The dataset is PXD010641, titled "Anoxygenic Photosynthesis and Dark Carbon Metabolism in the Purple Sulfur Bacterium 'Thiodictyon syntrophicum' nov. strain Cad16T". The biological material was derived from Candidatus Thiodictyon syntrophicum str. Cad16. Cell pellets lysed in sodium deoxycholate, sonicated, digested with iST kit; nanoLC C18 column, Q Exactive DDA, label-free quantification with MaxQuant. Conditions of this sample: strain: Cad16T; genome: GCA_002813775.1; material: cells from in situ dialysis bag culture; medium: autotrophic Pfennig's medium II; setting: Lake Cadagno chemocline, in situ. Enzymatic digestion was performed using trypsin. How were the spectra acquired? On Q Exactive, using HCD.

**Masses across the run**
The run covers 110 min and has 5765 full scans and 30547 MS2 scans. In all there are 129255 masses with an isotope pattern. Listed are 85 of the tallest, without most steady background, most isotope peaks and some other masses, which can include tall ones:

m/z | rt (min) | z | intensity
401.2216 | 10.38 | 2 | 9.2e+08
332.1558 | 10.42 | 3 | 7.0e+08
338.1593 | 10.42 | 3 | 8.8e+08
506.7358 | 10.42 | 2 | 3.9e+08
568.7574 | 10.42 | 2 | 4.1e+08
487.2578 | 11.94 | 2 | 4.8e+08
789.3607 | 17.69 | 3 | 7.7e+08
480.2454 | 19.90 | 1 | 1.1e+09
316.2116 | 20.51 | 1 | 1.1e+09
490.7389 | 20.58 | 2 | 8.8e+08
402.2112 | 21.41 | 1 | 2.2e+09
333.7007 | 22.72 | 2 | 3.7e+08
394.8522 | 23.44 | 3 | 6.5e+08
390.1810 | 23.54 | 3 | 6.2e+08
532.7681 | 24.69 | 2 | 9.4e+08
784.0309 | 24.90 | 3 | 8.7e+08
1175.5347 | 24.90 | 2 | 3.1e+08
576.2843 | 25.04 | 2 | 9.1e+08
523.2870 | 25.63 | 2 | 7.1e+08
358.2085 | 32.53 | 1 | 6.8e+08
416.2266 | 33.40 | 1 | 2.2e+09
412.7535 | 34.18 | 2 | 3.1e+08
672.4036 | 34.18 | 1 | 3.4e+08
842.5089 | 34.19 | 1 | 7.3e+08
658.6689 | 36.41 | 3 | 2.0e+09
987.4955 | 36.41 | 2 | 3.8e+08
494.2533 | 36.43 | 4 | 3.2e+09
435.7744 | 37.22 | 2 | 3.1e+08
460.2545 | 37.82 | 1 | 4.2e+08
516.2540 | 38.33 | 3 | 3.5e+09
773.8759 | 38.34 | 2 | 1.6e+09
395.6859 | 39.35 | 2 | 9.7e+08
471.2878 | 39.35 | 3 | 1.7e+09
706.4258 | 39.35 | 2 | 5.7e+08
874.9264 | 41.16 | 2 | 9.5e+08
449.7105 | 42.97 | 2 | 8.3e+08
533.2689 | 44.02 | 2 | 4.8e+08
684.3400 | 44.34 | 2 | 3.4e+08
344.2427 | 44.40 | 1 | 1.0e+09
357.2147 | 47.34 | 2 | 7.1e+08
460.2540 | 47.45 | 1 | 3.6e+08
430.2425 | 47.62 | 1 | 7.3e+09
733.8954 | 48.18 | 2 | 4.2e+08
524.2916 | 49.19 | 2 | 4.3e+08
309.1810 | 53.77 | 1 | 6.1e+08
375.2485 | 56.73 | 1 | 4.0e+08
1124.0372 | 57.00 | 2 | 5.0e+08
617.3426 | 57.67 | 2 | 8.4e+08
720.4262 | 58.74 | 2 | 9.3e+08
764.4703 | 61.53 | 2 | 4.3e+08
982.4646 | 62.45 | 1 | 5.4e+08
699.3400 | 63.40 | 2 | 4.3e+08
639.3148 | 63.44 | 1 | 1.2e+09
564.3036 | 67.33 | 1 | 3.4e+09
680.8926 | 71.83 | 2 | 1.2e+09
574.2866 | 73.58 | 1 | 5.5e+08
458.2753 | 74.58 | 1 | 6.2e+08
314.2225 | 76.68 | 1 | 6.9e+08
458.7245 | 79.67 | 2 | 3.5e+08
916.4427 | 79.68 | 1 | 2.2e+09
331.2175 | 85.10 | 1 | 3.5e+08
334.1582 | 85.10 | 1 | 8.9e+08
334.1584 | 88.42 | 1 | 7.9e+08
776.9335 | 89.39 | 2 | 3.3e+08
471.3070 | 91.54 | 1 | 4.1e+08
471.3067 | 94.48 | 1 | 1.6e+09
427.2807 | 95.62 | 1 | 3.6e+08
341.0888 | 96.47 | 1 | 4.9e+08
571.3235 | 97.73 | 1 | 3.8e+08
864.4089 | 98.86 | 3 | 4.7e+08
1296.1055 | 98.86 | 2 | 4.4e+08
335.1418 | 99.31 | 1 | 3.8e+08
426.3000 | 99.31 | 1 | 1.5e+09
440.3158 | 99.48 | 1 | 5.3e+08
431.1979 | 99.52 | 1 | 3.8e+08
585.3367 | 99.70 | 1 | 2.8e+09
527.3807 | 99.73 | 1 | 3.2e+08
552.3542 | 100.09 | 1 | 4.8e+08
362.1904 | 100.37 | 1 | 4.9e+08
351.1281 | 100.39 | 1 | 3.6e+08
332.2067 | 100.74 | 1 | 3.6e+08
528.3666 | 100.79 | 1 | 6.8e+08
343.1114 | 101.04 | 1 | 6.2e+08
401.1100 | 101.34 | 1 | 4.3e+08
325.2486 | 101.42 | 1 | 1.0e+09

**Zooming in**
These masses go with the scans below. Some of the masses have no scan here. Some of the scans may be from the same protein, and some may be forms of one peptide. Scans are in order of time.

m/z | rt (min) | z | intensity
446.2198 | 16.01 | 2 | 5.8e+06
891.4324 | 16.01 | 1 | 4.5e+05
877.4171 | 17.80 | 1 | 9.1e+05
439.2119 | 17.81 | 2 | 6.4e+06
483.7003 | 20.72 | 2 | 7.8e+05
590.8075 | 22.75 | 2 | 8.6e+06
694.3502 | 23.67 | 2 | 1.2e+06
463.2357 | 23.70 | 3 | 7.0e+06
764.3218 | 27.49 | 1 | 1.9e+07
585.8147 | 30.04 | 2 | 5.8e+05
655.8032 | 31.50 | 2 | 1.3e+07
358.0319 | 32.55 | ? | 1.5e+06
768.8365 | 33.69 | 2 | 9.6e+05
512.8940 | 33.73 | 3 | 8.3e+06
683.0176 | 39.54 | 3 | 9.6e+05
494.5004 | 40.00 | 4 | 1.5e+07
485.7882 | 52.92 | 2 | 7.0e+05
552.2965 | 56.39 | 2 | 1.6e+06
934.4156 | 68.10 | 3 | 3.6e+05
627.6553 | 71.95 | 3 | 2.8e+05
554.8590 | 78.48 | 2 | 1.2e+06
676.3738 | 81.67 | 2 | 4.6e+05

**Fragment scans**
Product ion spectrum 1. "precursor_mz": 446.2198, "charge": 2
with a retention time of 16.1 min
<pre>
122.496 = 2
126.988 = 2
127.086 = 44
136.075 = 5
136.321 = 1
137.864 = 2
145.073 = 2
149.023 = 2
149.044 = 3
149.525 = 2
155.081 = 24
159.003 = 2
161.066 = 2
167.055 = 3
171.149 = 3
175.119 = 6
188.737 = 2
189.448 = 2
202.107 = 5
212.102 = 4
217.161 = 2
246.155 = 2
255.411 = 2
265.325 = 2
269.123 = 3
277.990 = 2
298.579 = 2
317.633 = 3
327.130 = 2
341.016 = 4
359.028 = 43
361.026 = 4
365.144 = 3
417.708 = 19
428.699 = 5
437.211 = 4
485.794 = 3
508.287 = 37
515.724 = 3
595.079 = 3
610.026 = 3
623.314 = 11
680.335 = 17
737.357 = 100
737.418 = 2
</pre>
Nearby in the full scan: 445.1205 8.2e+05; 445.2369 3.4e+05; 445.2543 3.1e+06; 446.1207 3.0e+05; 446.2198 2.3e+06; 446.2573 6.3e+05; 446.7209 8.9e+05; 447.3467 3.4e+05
Suggested sequence: GPGGDYVAR
Assignment confidence: 99%
Competing matches: n/a
From: Uncharacterized protein (THSYN_31835, A0A2K8UJ11, Candidatus Thiodictyon)
Fragment assignments:
a2 127.086
Y immonium 136.075
b2 155.081
y1 175.119
b3 212.102
y2 246.155
b4 269.123
PGGD internal 327.130
y8(2+) 417.708
parent-18(2+) 437.211
y4 508.287
y5 623.314
y6 680.335
y7 737.357

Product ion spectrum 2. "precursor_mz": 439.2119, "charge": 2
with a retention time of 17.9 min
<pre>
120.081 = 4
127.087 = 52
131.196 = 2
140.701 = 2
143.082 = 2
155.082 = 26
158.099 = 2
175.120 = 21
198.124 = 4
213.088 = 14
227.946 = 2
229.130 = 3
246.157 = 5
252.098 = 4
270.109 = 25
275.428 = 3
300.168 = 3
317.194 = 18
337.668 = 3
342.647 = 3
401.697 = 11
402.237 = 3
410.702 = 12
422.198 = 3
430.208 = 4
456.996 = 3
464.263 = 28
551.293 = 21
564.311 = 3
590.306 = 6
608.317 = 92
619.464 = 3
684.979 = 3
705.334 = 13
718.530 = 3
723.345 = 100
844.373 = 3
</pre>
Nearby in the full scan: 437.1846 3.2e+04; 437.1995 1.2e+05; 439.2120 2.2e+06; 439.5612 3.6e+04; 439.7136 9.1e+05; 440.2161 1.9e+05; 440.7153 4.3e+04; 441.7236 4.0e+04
Suggested sequence: GPDGSFAAR
Assignment confidence: 99%
Competing matches: n/a
From: Uncharacterized protein (THSYN_31835, A0A2K8UJ11, Candidatus Thiodictyon)
Fragment assignments:
F immonium 120.081
a2 127.087
AA internal 143.082
b2 155.082
y1 175.120
PD internal 213.088
y2-17 229.130
y2 246.157
b3-18 252.098
b3 270.109
y3-17 300.168
y3 317.194
y8-18(2+) 401.697
y8(2+) 410.702
parent-18(2+) 430.208
y4 464.263
y5 551.293
y6-18 590.306
y6 608.317
y7-18 705.334
y7 723.345

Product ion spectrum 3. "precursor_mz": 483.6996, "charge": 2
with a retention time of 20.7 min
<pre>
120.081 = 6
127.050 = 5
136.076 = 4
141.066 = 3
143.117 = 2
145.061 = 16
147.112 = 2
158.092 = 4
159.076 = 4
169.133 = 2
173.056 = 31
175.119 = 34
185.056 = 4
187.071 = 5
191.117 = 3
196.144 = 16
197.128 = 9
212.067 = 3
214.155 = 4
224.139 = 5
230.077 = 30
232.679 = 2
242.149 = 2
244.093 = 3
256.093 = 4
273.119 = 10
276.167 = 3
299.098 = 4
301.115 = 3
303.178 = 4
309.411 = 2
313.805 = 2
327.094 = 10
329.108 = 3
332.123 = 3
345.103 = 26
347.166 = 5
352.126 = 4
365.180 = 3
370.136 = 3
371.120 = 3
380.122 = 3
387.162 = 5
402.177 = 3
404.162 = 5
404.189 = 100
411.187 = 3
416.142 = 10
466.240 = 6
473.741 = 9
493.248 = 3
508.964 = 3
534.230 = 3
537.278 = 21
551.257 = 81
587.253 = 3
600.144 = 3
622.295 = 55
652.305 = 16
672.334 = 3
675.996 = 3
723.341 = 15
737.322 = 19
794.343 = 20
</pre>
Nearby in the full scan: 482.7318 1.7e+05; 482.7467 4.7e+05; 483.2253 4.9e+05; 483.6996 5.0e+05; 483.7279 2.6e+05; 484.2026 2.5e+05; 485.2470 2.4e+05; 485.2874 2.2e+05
Suggested sequence: DGGDAFGGDR
Assignment confidence: 99%
Competing matches: n/a
From: Uncharacterized protein (THSYN_31835, A0A2K8UJ11, Candidatus Thiodictyon)
Fragment assignments:
F immonium 120.081
a2 145.061
y1-17 158.092
DA-28 internal 159.076
b2 173.056
y1 175.119
DA internal 187.071
b3-18 212.067
b3 230.077
GDA internal 244.093
y2-17 273.119
GGDA internal 301.115
b4-18 327.094
b4 345.103
y3 347.166
y4-17 387.162
y4 404.189
b5 416.142
y5-17 534.230
y5 551.257
y6 622.295
y7 737.322
y8 794.343
Likely interfering peptide: QLADAYQR (2+, m/z 482.75): b2 242.149, y2 303.178, y3 466.240, y4 537.278, y5 652.305, y6 723.341

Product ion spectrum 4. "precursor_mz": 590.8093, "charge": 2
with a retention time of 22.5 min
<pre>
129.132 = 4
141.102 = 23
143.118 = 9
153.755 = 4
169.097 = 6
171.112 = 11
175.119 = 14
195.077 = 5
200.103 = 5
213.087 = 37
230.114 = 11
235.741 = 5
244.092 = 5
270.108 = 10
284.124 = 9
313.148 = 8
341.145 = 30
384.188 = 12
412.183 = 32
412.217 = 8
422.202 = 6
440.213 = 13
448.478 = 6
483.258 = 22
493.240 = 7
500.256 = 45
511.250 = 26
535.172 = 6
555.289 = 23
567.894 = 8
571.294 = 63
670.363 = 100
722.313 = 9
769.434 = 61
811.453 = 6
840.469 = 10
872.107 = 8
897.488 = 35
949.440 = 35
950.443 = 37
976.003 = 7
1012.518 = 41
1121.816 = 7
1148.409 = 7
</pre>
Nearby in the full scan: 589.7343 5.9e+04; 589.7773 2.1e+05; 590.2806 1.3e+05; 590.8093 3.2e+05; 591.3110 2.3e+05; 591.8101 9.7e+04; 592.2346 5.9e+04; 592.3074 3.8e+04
Suggested sequence: APDGAVVAGGPNR
Assignment confidence: 99%
Competing matches: n/a
From: Uncharacterized protein (THSYN_31835, A0A2K8UJ11, Candidatus Thiodictyon)
Fragment assignments:
a2 141.102
AV-28 internal 143.118
b2 169.097
AV internal 171.112
y1 175.119
PD internal 213.087
DGA internal 244.092
PDG internal 270.108
b3 284.124
a4 313.148
b4 341.145
a5 384.188
b5 412.183
PDGAV internal 440.213
a6 483.258
b6-18 493.240
y5 500.256
b6 511.250
y12(2+) 555.289
y6 571.294
y7 670.363
y8 769.434
y9 840.469
y10 897.488
y11 1012.518

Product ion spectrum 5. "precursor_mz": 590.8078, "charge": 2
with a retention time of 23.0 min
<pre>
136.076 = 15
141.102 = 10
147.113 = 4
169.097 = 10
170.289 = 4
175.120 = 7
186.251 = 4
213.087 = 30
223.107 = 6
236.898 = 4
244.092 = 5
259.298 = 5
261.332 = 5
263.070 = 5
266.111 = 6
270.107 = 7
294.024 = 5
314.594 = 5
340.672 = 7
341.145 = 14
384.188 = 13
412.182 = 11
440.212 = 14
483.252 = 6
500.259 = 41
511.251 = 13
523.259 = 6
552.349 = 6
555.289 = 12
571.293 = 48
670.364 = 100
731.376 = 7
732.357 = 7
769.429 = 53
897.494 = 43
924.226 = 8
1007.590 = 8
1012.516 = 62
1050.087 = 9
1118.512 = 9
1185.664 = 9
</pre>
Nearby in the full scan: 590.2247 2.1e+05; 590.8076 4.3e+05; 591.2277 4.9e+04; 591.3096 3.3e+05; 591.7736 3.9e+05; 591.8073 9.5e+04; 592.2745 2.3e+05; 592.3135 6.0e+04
The same precursor as scan 4. Recurring here: scan 4's y1, y5, y6, y7, y8, y10, y11 and y12(2+).
Suggested sequence: APDGAVVAGGPNR
Assignment confidence: 99%
Competing matches: n/a
From: Uncharacterized protein (THSYN_31835, A0A2K8UJ11, Candidatus Thiodictyon)
Fragment assignments:
a2 141.102
b2 169.097
y1 175.120
PD internal 213.087
DGA internal 244.092
b3-18 266.111
PDG internal 270.107
b4 341.145
a5 384.188
b5 412.182
PDGAV internal 440.212
a6 483.252
y5 500.259
b6 511.251
y12(2+) 555.289
y6 571.293
y7 670.364
y8 769.429
y10 897.494
y11 1012.516

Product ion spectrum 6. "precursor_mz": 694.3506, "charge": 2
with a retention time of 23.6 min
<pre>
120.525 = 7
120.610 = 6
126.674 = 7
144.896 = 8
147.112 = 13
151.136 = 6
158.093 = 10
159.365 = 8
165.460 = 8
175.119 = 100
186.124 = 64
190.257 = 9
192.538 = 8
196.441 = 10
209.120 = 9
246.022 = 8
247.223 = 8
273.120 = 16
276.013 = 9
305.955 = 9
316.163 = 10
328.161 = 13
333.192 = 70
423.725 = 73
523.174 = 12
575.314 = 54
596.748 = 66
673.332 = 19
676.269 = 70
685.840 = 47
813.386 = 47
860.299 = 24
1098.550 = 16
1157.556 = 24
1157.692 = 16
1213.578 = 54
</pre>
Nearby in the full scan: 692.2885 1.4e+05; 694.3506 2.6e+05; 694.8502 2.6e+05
Suggested sequence: NVNVDRDVSVDR
Assignment confidence: 90%
Competing matches: n/a
From: Uncharacterized protein (THSYN_31835, A0A2K8UJ11, Candidatus Thiodictyon)
Fragment assignments:
y1-17 158.093
y1 175.119
a2 186.124
y2-17 273.120
b3 328.161
y7(2+) 423.725
y5 575.314
parent-17(2+) 685.840
b7 813.386
b10 1098.550
y10-17 1157.556
b11 1213.578

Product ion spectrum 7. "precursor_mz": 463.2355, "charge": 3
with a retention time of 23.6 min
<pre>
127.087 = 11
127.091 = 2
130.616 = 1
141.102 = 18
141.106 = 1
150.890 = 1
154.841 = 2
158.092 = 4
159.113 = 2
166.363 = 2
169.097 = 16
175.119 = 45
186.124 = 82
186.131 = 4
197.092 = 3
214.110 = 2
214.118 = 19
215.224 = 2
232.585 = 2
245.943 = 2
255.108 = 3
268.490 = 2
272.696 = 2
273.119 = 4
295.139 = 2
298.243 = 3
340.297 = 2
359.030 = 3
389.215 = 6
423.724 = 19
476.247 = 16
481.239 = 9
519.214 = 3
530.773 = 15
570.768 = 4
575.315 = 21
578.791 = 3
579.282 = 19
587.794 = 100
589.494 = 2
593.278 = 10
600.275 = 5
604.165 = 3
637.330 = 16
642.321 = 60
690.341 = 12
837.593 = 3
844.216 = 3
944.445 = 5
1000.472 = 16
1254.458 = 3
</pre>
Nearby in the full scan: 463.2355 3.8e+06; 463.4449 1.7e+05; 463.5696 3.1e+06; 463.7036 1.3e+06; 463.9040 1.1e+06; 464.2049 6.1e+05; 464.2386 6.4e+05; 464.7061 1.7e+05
Same neutral mass as scan 6, at another charge and at about the same time. Shared peaks include scan 6's y1, y5 and y7(2+).
Suggested sequence: NVNVDRDVSVDR
Assignment confidence: 99%
Competing matches: n/a
From: Uncharacterized protein (THSYN_31835, A0A2K8UJ11, Candidatus Thiodictyon)
Fragment assignments:
y1-17 158.092
y1 175.119
a2 186.124
b2-17 197.092
b2 214.118
y2-17 273.119
y3 389.215
y7(2+) 423.724
y4 476.247
y8(2+) 481.239
y9(2+) 530.773
y5 575.315
y10-18(2+) 578.791
y10-17(2+) 579.282
y10(2+) 587.794
y11(2+) 637.330
y6 690.341
y8-17 944.445

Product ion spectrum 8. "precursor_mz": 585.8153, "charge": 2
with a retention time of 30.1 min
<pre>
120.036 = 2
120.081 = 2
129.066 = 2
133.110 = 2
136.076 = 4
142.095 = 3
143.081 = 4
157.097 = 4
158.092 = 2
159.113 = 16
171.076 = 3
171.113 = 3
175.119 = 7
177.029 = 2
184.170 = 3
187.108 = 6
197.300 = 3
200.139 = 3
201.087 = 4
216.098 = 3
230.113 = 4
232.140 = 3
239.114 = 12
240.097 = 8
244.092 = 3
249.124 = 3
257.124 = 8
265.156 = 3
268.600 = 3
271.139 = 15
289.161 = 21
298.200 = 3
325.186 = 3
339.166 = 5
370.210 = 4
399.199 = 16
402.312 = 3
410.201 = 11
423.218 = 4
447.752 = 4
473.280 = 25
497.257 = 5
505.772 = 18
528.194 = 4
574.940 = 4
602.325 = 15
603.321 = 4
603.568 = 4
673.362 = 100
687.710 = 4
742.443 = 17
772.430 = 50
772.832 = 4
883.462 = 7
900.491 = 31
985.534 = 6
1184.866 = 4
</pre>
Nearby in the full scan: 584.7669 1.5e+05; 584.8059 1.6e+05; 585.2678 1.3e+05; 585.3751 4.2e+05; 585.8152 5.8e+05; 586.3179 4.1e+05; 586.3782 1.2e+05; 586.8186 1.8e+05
Suggested sequence: AAQQVAEAIGGR
Assignment confidence: 99%
Competing matches: n/a
From: High-affinity zinc uptake system protein ZnuA (THSYN_27560, A0A2K8UGS6, Candidatus Thiodictyon)
Fragment assignments:
b2 143.081
y1-17 158.092
VA internal 171.113
y1 175.119
AE internal 201.087
y2 232.140
QQ internal 257.124
b3 271.139
y3 289.161
b4 399.199
y5 473.280
y10-18(2+) 505.772
y6 602.325
y7 673.362
y8 772.430
y9-17 883.462
y9 900.491

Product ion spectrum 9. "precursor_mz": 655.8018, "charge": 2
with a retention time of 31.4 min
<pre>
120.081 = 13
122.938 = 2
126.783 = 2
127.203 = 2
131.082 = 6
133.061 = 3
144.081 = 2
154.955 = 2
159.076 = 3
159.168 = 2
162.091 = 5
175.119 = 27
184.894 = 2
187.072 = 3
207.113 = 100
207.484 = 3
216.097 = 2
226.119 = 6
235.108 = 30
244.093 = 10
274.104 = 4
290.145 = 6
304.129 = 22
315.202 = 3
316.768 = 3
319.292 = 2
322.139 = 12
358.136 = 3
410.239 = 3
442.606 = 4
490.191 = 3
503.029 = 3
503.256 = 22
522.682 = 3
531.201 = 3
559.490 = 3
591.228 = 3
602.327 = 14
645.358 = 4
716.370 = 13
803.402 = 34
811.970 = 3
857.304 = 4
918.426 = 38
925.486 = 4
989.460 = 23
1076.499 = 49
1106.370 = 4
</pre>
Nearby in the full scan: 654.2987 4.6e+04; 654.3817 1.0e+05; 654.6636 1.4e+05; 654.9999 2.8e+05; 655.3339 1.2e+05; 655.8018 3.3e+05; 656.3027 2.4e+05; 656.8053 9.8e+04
Suggested sequence: SFSADSNVNVDR
Assignment confidence: 99%
Competing matches: n/a
From: Uncharacterized protein (THSYN_31835, A0A2K8UJ11, Candidatus Thiodictyon)
Fragment assignments:
F immonium 120.081
SA-28 internal 131.082
SA internal 159.076
y1 175.119
AD internal 187.072
a2 207.113
b2 235.108
SAD internal 274.104
y2 290.145
b3-18 304.129
b3 322.139
b5-18 490.191
y4 503.256
y5 602.327
y6 716.370
y7 803.402
y8 918.426
y9 989.460
y10 1076.499

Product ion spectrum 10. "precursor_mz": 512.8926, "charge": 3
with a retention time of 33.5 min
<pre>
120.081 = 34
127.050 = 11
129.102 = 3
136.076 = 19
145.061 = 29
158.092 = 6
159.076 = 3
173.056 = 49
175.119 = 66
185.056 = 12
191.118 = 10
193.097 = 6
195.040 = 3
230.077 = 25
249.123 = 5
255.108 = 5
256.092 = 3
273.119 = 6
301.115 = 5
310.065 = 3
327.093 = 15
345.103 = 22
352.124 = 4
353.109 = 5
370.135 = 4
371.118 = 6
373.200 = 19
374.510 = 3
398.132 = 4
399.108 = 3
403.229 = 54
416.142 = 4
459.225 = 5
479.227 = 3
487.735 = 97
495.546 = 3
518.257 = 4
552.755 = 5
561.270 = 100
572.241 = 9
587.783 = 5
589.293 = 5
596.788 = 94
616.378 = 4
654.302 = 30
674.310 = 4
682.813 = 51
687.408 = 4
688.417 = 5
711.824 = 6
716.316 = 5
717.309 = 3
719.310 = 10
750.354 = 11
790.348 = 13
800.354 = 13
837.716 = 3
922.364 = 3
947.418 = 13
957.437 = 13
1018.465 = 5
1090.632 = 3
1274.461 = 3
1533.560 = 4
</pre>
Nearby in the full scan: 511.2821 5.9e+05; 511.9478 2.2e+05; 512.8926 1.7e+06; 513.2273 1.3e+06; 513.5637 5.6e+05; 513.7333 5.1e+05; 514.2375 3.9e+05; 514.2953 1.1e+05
Against scan 3, the neutral mass is about 570.27 Da heavier. Recurring here: scan 3's b2, b3, b4, b5 and y1.
Suggested sequence: DGGDAFGGDRADIDR
Assignment confidence: 99%
Competing matches: n/a
From: Uncharacterized protein (THSYN_31835, A0A2K8UJ11, Candidatus Thiodictyon)
Fragment assignments:
F immonium 120.081
a2 145.061
y1-17 158.092
b2 173.056
y1 175.119
b3 230.077
y2-17 273.119
GGDA internal 301.115
b4-18 327.093
b4 345.103
y6(2+) 373.200
b5-18 398.132
y3 403.229
b5 416.142
y8(2+) 459.225
y9-17(2+) 479.227
y9(2+) 487.735
y4 518.257
y10-17(2+) 552.755
y10(2+) 561.270
y11-18(2+) 587.783
y5 589.293
y11(2+) 596.788
y12(2+) 654.302
y13(2+) 682.813
y9-17 957.437

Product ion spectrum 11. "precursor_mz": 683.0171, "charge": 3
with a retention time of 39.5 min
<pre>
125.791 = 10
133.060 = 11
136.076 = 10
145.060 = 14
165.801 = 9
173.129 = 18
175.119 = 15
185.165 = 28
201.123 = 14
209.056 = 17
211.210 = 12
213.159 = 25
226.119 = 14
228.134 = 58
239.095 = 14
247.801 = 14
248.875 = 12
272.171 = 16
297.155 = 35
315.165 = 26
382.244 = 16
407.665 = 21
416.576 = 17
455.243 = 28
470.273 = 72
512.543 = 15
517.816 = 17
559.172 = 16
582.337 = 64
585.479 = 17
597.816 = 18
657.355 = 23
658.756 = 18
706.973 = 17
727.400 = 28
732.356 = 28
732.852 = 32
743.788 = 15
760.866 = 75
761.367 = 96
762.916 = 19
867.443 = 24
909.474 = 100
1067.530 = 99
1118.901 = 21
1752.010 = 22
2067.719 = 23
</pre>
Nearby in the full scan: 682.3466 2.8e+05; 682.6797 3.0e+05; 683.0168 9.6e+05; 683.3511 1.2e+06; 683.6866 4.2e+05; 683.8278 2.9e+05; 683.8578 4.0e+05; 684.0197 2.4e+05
Suggested sequence: VQSLVGPGQNPHAYEPTPR
Assignment confidence: 90%
Competing matches: n/a
From: High-affinity zinc uptake system protein ZnuA (THSYN_27560, A0A2K8UGS6, Candidatus Thiodictyon)
Fragment assignments:
Y immonium 136.076
y1 175.119
b2 228.134
y2 272.171
b3-18 297.155
b3 315.165
y4 470.273
y13(2+) 732.356
y13(2+) 13C 732.852
y14(2+) 760.866
y14(2+) 13C 761.367
y9 1067.530

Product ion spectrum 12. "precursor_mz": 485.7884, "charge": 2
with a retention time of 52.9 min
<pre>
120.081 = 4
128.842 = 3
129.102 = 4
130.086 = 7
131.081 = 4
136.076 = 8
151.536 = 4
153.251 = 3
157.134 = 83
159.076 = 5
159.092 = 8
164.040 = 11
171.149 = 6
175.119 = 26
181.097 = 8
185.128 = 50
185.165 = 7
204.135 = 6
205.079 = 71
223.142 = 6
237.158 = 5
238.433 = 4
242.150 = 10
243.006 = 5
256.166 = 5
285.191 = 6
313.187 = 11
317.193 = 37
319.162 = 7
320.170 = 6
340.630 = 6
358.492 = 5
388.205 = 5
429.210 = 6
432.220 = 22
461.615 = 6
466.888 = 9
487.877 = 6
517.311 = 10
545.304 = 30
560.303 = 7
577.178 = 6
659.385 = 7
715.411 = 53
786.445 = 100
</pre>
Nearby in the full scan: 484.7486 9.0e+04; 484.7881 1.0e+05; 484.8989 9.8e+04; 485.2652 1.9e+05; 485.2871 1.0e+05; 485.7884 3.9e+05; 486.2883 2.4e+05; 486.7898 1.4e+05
Suggested sequence: ALAGLIDAAR
Assignment confidence: 99%
Competing matches: n/a
From: High-affinity zinc uptake system protein ZnuA (THSYN_27560, A0A2K8UGS6, Candidatus Thiodictyon)
Fragment assignments:
a2 157.134
y1 175.119
b2 185.128
LAG internal 242.150
b3 256.166
a4 285.191
b4 313.187
y3 317.193
y4 432.220
y5 545.304
y7 715.411
y8 786.445

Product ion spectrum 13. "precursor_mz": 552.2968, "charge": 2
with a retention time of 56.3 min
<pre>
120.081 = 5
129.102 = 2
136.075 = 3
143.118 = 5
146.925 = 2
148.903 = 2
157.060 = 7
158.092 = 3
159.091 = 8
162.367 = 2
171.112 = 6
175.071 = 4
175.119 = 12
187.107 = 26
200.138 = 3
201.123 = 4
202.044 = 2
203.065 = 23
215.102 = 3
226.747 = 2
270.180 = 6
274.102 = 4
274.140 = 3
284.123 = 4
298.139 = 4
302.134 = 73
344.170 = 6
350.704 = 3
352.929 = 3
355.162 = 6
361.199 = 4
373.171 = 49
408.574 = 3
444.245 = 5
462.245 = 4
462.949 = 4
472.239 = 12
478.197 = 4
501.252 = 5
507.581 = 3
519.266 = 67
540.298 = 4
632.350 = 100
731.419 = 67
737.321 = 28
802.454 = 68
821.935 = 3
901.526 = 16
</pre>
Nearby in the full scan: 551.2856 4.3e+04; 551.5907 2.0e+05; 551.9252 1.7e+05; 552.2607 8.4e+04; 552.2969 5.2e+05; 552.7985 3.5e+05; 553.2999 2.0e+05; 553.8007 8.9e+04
Suggested sequence: SDVAVLGTWR
Assignment confidence: 75%
Competing matches: n/a
Fragment assignments:
VA-28 internal 143.118
y1-17 158.092
W immonium 159.091
VA internal 171.112
a2 175.071
y1 175.119
DV-28 internal 187.107
b2 203.065
DV internal 215.102
VAV internal 270.180
a3 274.140
b3-18 284.123
b3 302.134
y2-17 344.170
b4-18 355.162
y2 361.199
b4 373.171
a5 444.245
y3 462.245
b5 472.239
y4-18 501.252
y4 519.266
y5 632.350
y6 731.419
y7 802.454
y8 901.526

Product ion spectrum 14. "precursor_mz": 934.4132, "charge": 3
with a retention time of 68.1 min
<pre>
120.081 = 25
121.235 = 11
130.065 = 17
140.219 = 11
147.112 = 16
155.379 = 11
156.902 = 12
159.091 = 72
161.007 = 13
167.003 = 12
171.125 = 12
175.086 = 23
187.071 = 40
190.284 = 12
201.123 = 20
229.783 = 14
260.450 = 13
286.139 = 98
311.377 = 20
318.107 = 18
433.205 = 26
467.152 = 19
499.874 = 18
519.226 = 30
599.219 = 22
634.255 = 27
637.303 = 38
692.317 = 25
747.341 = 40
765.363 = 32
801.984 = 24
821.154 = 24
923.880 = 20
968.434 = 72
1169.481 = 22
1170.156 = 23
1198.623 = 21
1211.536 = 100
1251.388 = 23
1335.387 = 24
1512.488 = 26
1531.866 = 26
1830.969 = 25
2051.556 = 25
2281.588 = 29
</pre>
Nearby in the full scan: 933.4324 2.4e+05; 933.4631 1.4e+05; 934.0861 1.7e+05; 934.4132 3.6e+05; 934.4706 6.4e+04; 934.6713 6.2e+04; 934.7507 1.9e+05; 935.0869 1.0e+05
Suggested sequence: DAVVYTGTHDN[+0.9840]DTTVGWFESQSDGAK
Assignment confidence: 45%
Competing matches: DAVVYTGTHDNDTTVGWFESQSDGAK at M+1 (15%)
Deamidation and a 13C precursor both add about 1 Da.
From: 4-alpha-glucanotransferase (THSYN_00815, A0A2K8UGB9, Candidatus Thiodictyon), if the peptide is right
Fragment assignments, assuming the first:
F immonium 120.081
y1 147.112
W immonium 159.091
b2 187.071
y2-17 201.123
b3 286.139
y7 692.317
y9 968.434
y11 1211.536

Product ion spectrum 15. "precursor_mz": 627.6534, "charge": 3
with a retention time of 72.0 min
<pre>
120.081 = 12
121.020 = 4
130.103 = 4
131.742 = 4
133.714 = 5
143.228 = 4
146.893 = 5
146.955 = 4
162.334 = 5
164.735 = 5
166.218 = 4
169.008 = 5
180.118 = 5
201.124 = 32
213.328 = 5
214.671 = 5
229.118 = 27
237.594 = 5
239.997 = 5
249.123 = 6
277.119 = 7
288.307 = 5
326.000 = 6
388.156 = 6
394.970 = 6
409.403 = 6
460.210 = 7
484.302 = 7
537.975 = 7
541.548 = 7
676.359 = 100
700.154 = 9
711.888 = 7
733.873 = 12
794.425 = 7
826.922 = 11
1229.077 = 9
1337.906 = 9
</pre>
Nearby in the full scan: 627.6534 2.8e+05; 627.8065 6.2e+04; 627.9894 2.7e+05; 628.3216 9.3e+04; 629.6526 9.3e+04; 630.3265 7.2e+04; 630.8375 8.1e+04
Suggested sequence: VESVDPLSGDYFGALRR
Assignment confidence: 60%
Competing matches: n/a
From: High-affinity zinc uptake system protein ZnuA (THSYN_27560, A0A2K8UGS6, Candidatus Thiodictyon), if the peptide is right
Fragment assignments:
F immonium 120.081
a2 201.124
b2 229.118
y12(2+) 676.359
y13(2+) 733.873
y15(2+) 826.922

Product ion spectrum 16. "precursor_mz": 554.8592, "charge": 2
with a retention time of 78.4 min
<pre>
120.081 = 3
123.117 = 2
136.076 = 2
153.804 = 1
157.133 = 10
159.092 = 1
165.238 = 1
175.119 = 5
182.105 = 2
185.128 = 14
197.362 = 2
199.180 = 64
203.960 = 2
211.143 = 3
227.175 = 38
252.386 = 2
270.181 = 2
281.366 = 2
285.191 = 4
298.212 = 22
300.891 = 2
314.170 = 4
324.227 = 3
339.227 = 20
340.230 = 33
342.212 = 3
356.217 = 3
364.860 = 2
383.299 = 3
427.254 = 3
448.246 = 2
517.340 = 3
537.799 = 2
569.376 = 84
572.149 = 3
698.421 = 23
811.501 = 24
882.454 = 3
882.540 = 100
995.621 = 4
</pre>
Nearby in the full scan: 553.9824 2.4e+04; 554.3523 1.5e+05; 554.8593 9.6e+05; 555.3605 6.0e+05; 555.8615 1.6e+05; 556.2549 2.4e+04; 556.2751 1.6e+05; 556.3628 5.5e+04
Suggested sequence: LIALEPLLAR
Assignment confidence: 99%
Competing matches: n/a
From: 4-alpha-glucanotransferase (THSYN_00815, A0A2K8UGB9, Candidatus Thiodictyon)
Fragment assignments:
IA-28 internal 157.133
y1 175.119
IA internal 185.128
a2 199.180
PL internal 211.143
b2 227.175
y5(2+) 285.191
b3 298.212
ALE internal 314.170
PLL internal 324.227
y3-17 342.212
IALE internal 427.254
y5 569.376
y6 698.421
y7 811.501
y8 882.540
y9 995.621

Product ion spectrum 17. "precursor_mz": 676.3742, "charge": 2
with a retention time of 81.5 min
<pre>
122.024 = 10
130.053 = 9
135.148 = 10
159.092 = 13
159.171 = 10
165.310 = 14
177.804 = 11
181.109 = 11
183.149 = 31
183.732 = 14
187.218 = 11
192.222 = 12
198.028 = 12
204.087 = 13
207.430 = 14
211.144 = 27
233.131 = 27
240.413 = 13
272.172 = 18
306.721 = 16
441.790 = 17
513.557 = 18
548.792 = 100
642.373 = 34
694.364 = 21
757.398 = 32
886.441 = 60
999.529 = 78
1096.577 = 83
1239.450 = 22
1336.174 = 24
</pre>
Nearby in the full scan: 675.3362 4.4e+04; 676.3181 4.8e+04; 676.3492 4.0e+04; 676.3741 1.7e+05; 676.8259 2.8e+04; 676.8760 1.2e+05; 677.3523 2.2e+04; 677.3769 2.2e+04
Suggested sequence: VGVPLEDAWLPR
Assignment confidence: 99%
Competing matches: n/a
From: High-affinity zinc uptake system protein ZnuA (THSYN_27560, A0A2K8UGS6, Candidatus Thiodictyon)
Fragment assignments:
W immonium 159.092
PL-28 internal 183.149
PL internal 211.144
y2 272.172
y9(2+) 548.792
y5 642.373
y6 757.398
y7 886.441
y8 999.529
y9 1096.577

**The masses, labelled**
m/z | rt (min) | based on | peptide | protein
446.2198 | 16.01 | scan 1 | GPGGDYVAR | Uncharacterized protein (A0A2K8UJ11)
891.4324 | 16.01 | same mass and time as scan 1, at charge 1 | GPGGDYVAR | Uncharacterized protein (A0A2K8UJ11)
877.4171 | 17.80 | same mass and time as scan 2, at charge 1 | GPDGSFAAR | Uncharacterized protein (A0A2K8UJ11)
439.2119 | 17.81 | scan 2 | GPDGSFAAR | Uncharacterized protein (A0A2K8UJ11)
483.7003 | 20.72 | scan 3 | DGGDAFGGDR | Uncharacterized protein (A0A2K8UJ11)
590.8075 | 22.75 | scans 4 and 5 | APDGAVVAGGPNR | Uncharacterized protein (A0A2K8UJ11)
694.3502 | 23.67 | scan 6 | NVNVDRDVSVDR | Uncharacterized protein (A0A2K8UJ11)
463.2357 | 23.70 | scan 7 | NVNVDRDVSVDR | Uncharacterized protein (A0A2K8UJ11)
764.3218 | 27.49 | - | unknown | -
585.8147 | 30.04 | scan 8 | AAQQVAEAIGGR | High-affinity zinc uptake system protein ZnuA (A0A2K8UGS6)
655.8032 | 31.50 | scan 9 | SFSADSNVNVDR | Uncharacterized protein (A0A2K8UJ11)
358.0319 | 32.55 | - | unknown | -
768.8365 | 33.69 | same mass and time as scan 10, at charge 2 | DGGDAFGGDRADIDR | Uncharacterized protein (A0A2K8UJ11)
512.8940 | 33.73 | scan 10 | DGGDAFGGDRADIDR | Uncharacterized protein (A0A2K8UJ11)
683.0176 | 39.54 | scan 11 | VQSLVGPGQNPHAYEPTPR | High-affinity zinc uptake system protein ZnuA (A0A2K8UGS6)
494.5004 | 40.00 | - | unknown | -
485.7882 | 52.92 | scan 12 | ALAGLIDAAR | High-affinity zinc uptake system protein ZnuA (A0A2K8UGS6)
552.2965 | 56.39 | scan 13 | SDVAVLGTWR (uncertain) | -
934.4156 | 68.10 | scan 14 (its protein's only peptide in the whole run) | DAVVYTGTHDN[+0.9840]DTTVGWFESQSDGAK (only a guess) | 4-alpha-glucanotransferase (A0A2K8UGB9), if the peptide is right (rests on one peptide)
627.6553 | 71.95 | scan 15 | VESVDPLSGDYFGALRR (uncertain) | High-affinity zinc uptake system protein ZnuA (A0A2K8UGS6), if the peptide is right
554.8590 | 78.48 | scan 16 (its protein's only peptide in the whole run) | LIALEPLLAR | 4-alpha-glucanotransferase (A0A2K8UGB9) (rests on one peptide)
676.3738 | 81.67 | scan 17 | VGVPLEDAWLPR | High-affinity zinc uptake system protein ZnuA (A0A2K8UGS6)

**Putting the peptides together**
- Scans 1, 2, 3, 4, 5, 6, 7, 9 and 10: 7 peptides of Uncharacterized protein (THSYN_31835, A0A2K8UJ11, Candidatus Thiodictyon). These scans cover residues 66-104 and 113-143 of its 218 residues.
- Scans 8, 11, 12 and 17: 4 peptides of High-affinity zinc uptake system protein ZnuA (THSYN_27560, A0A2K8UGS6, Candidatus Thiodictyon). These scans cover residues 71-89, 103-114, 262-271 and 288-299 of its 327 residues. Scan 15 may belong here too.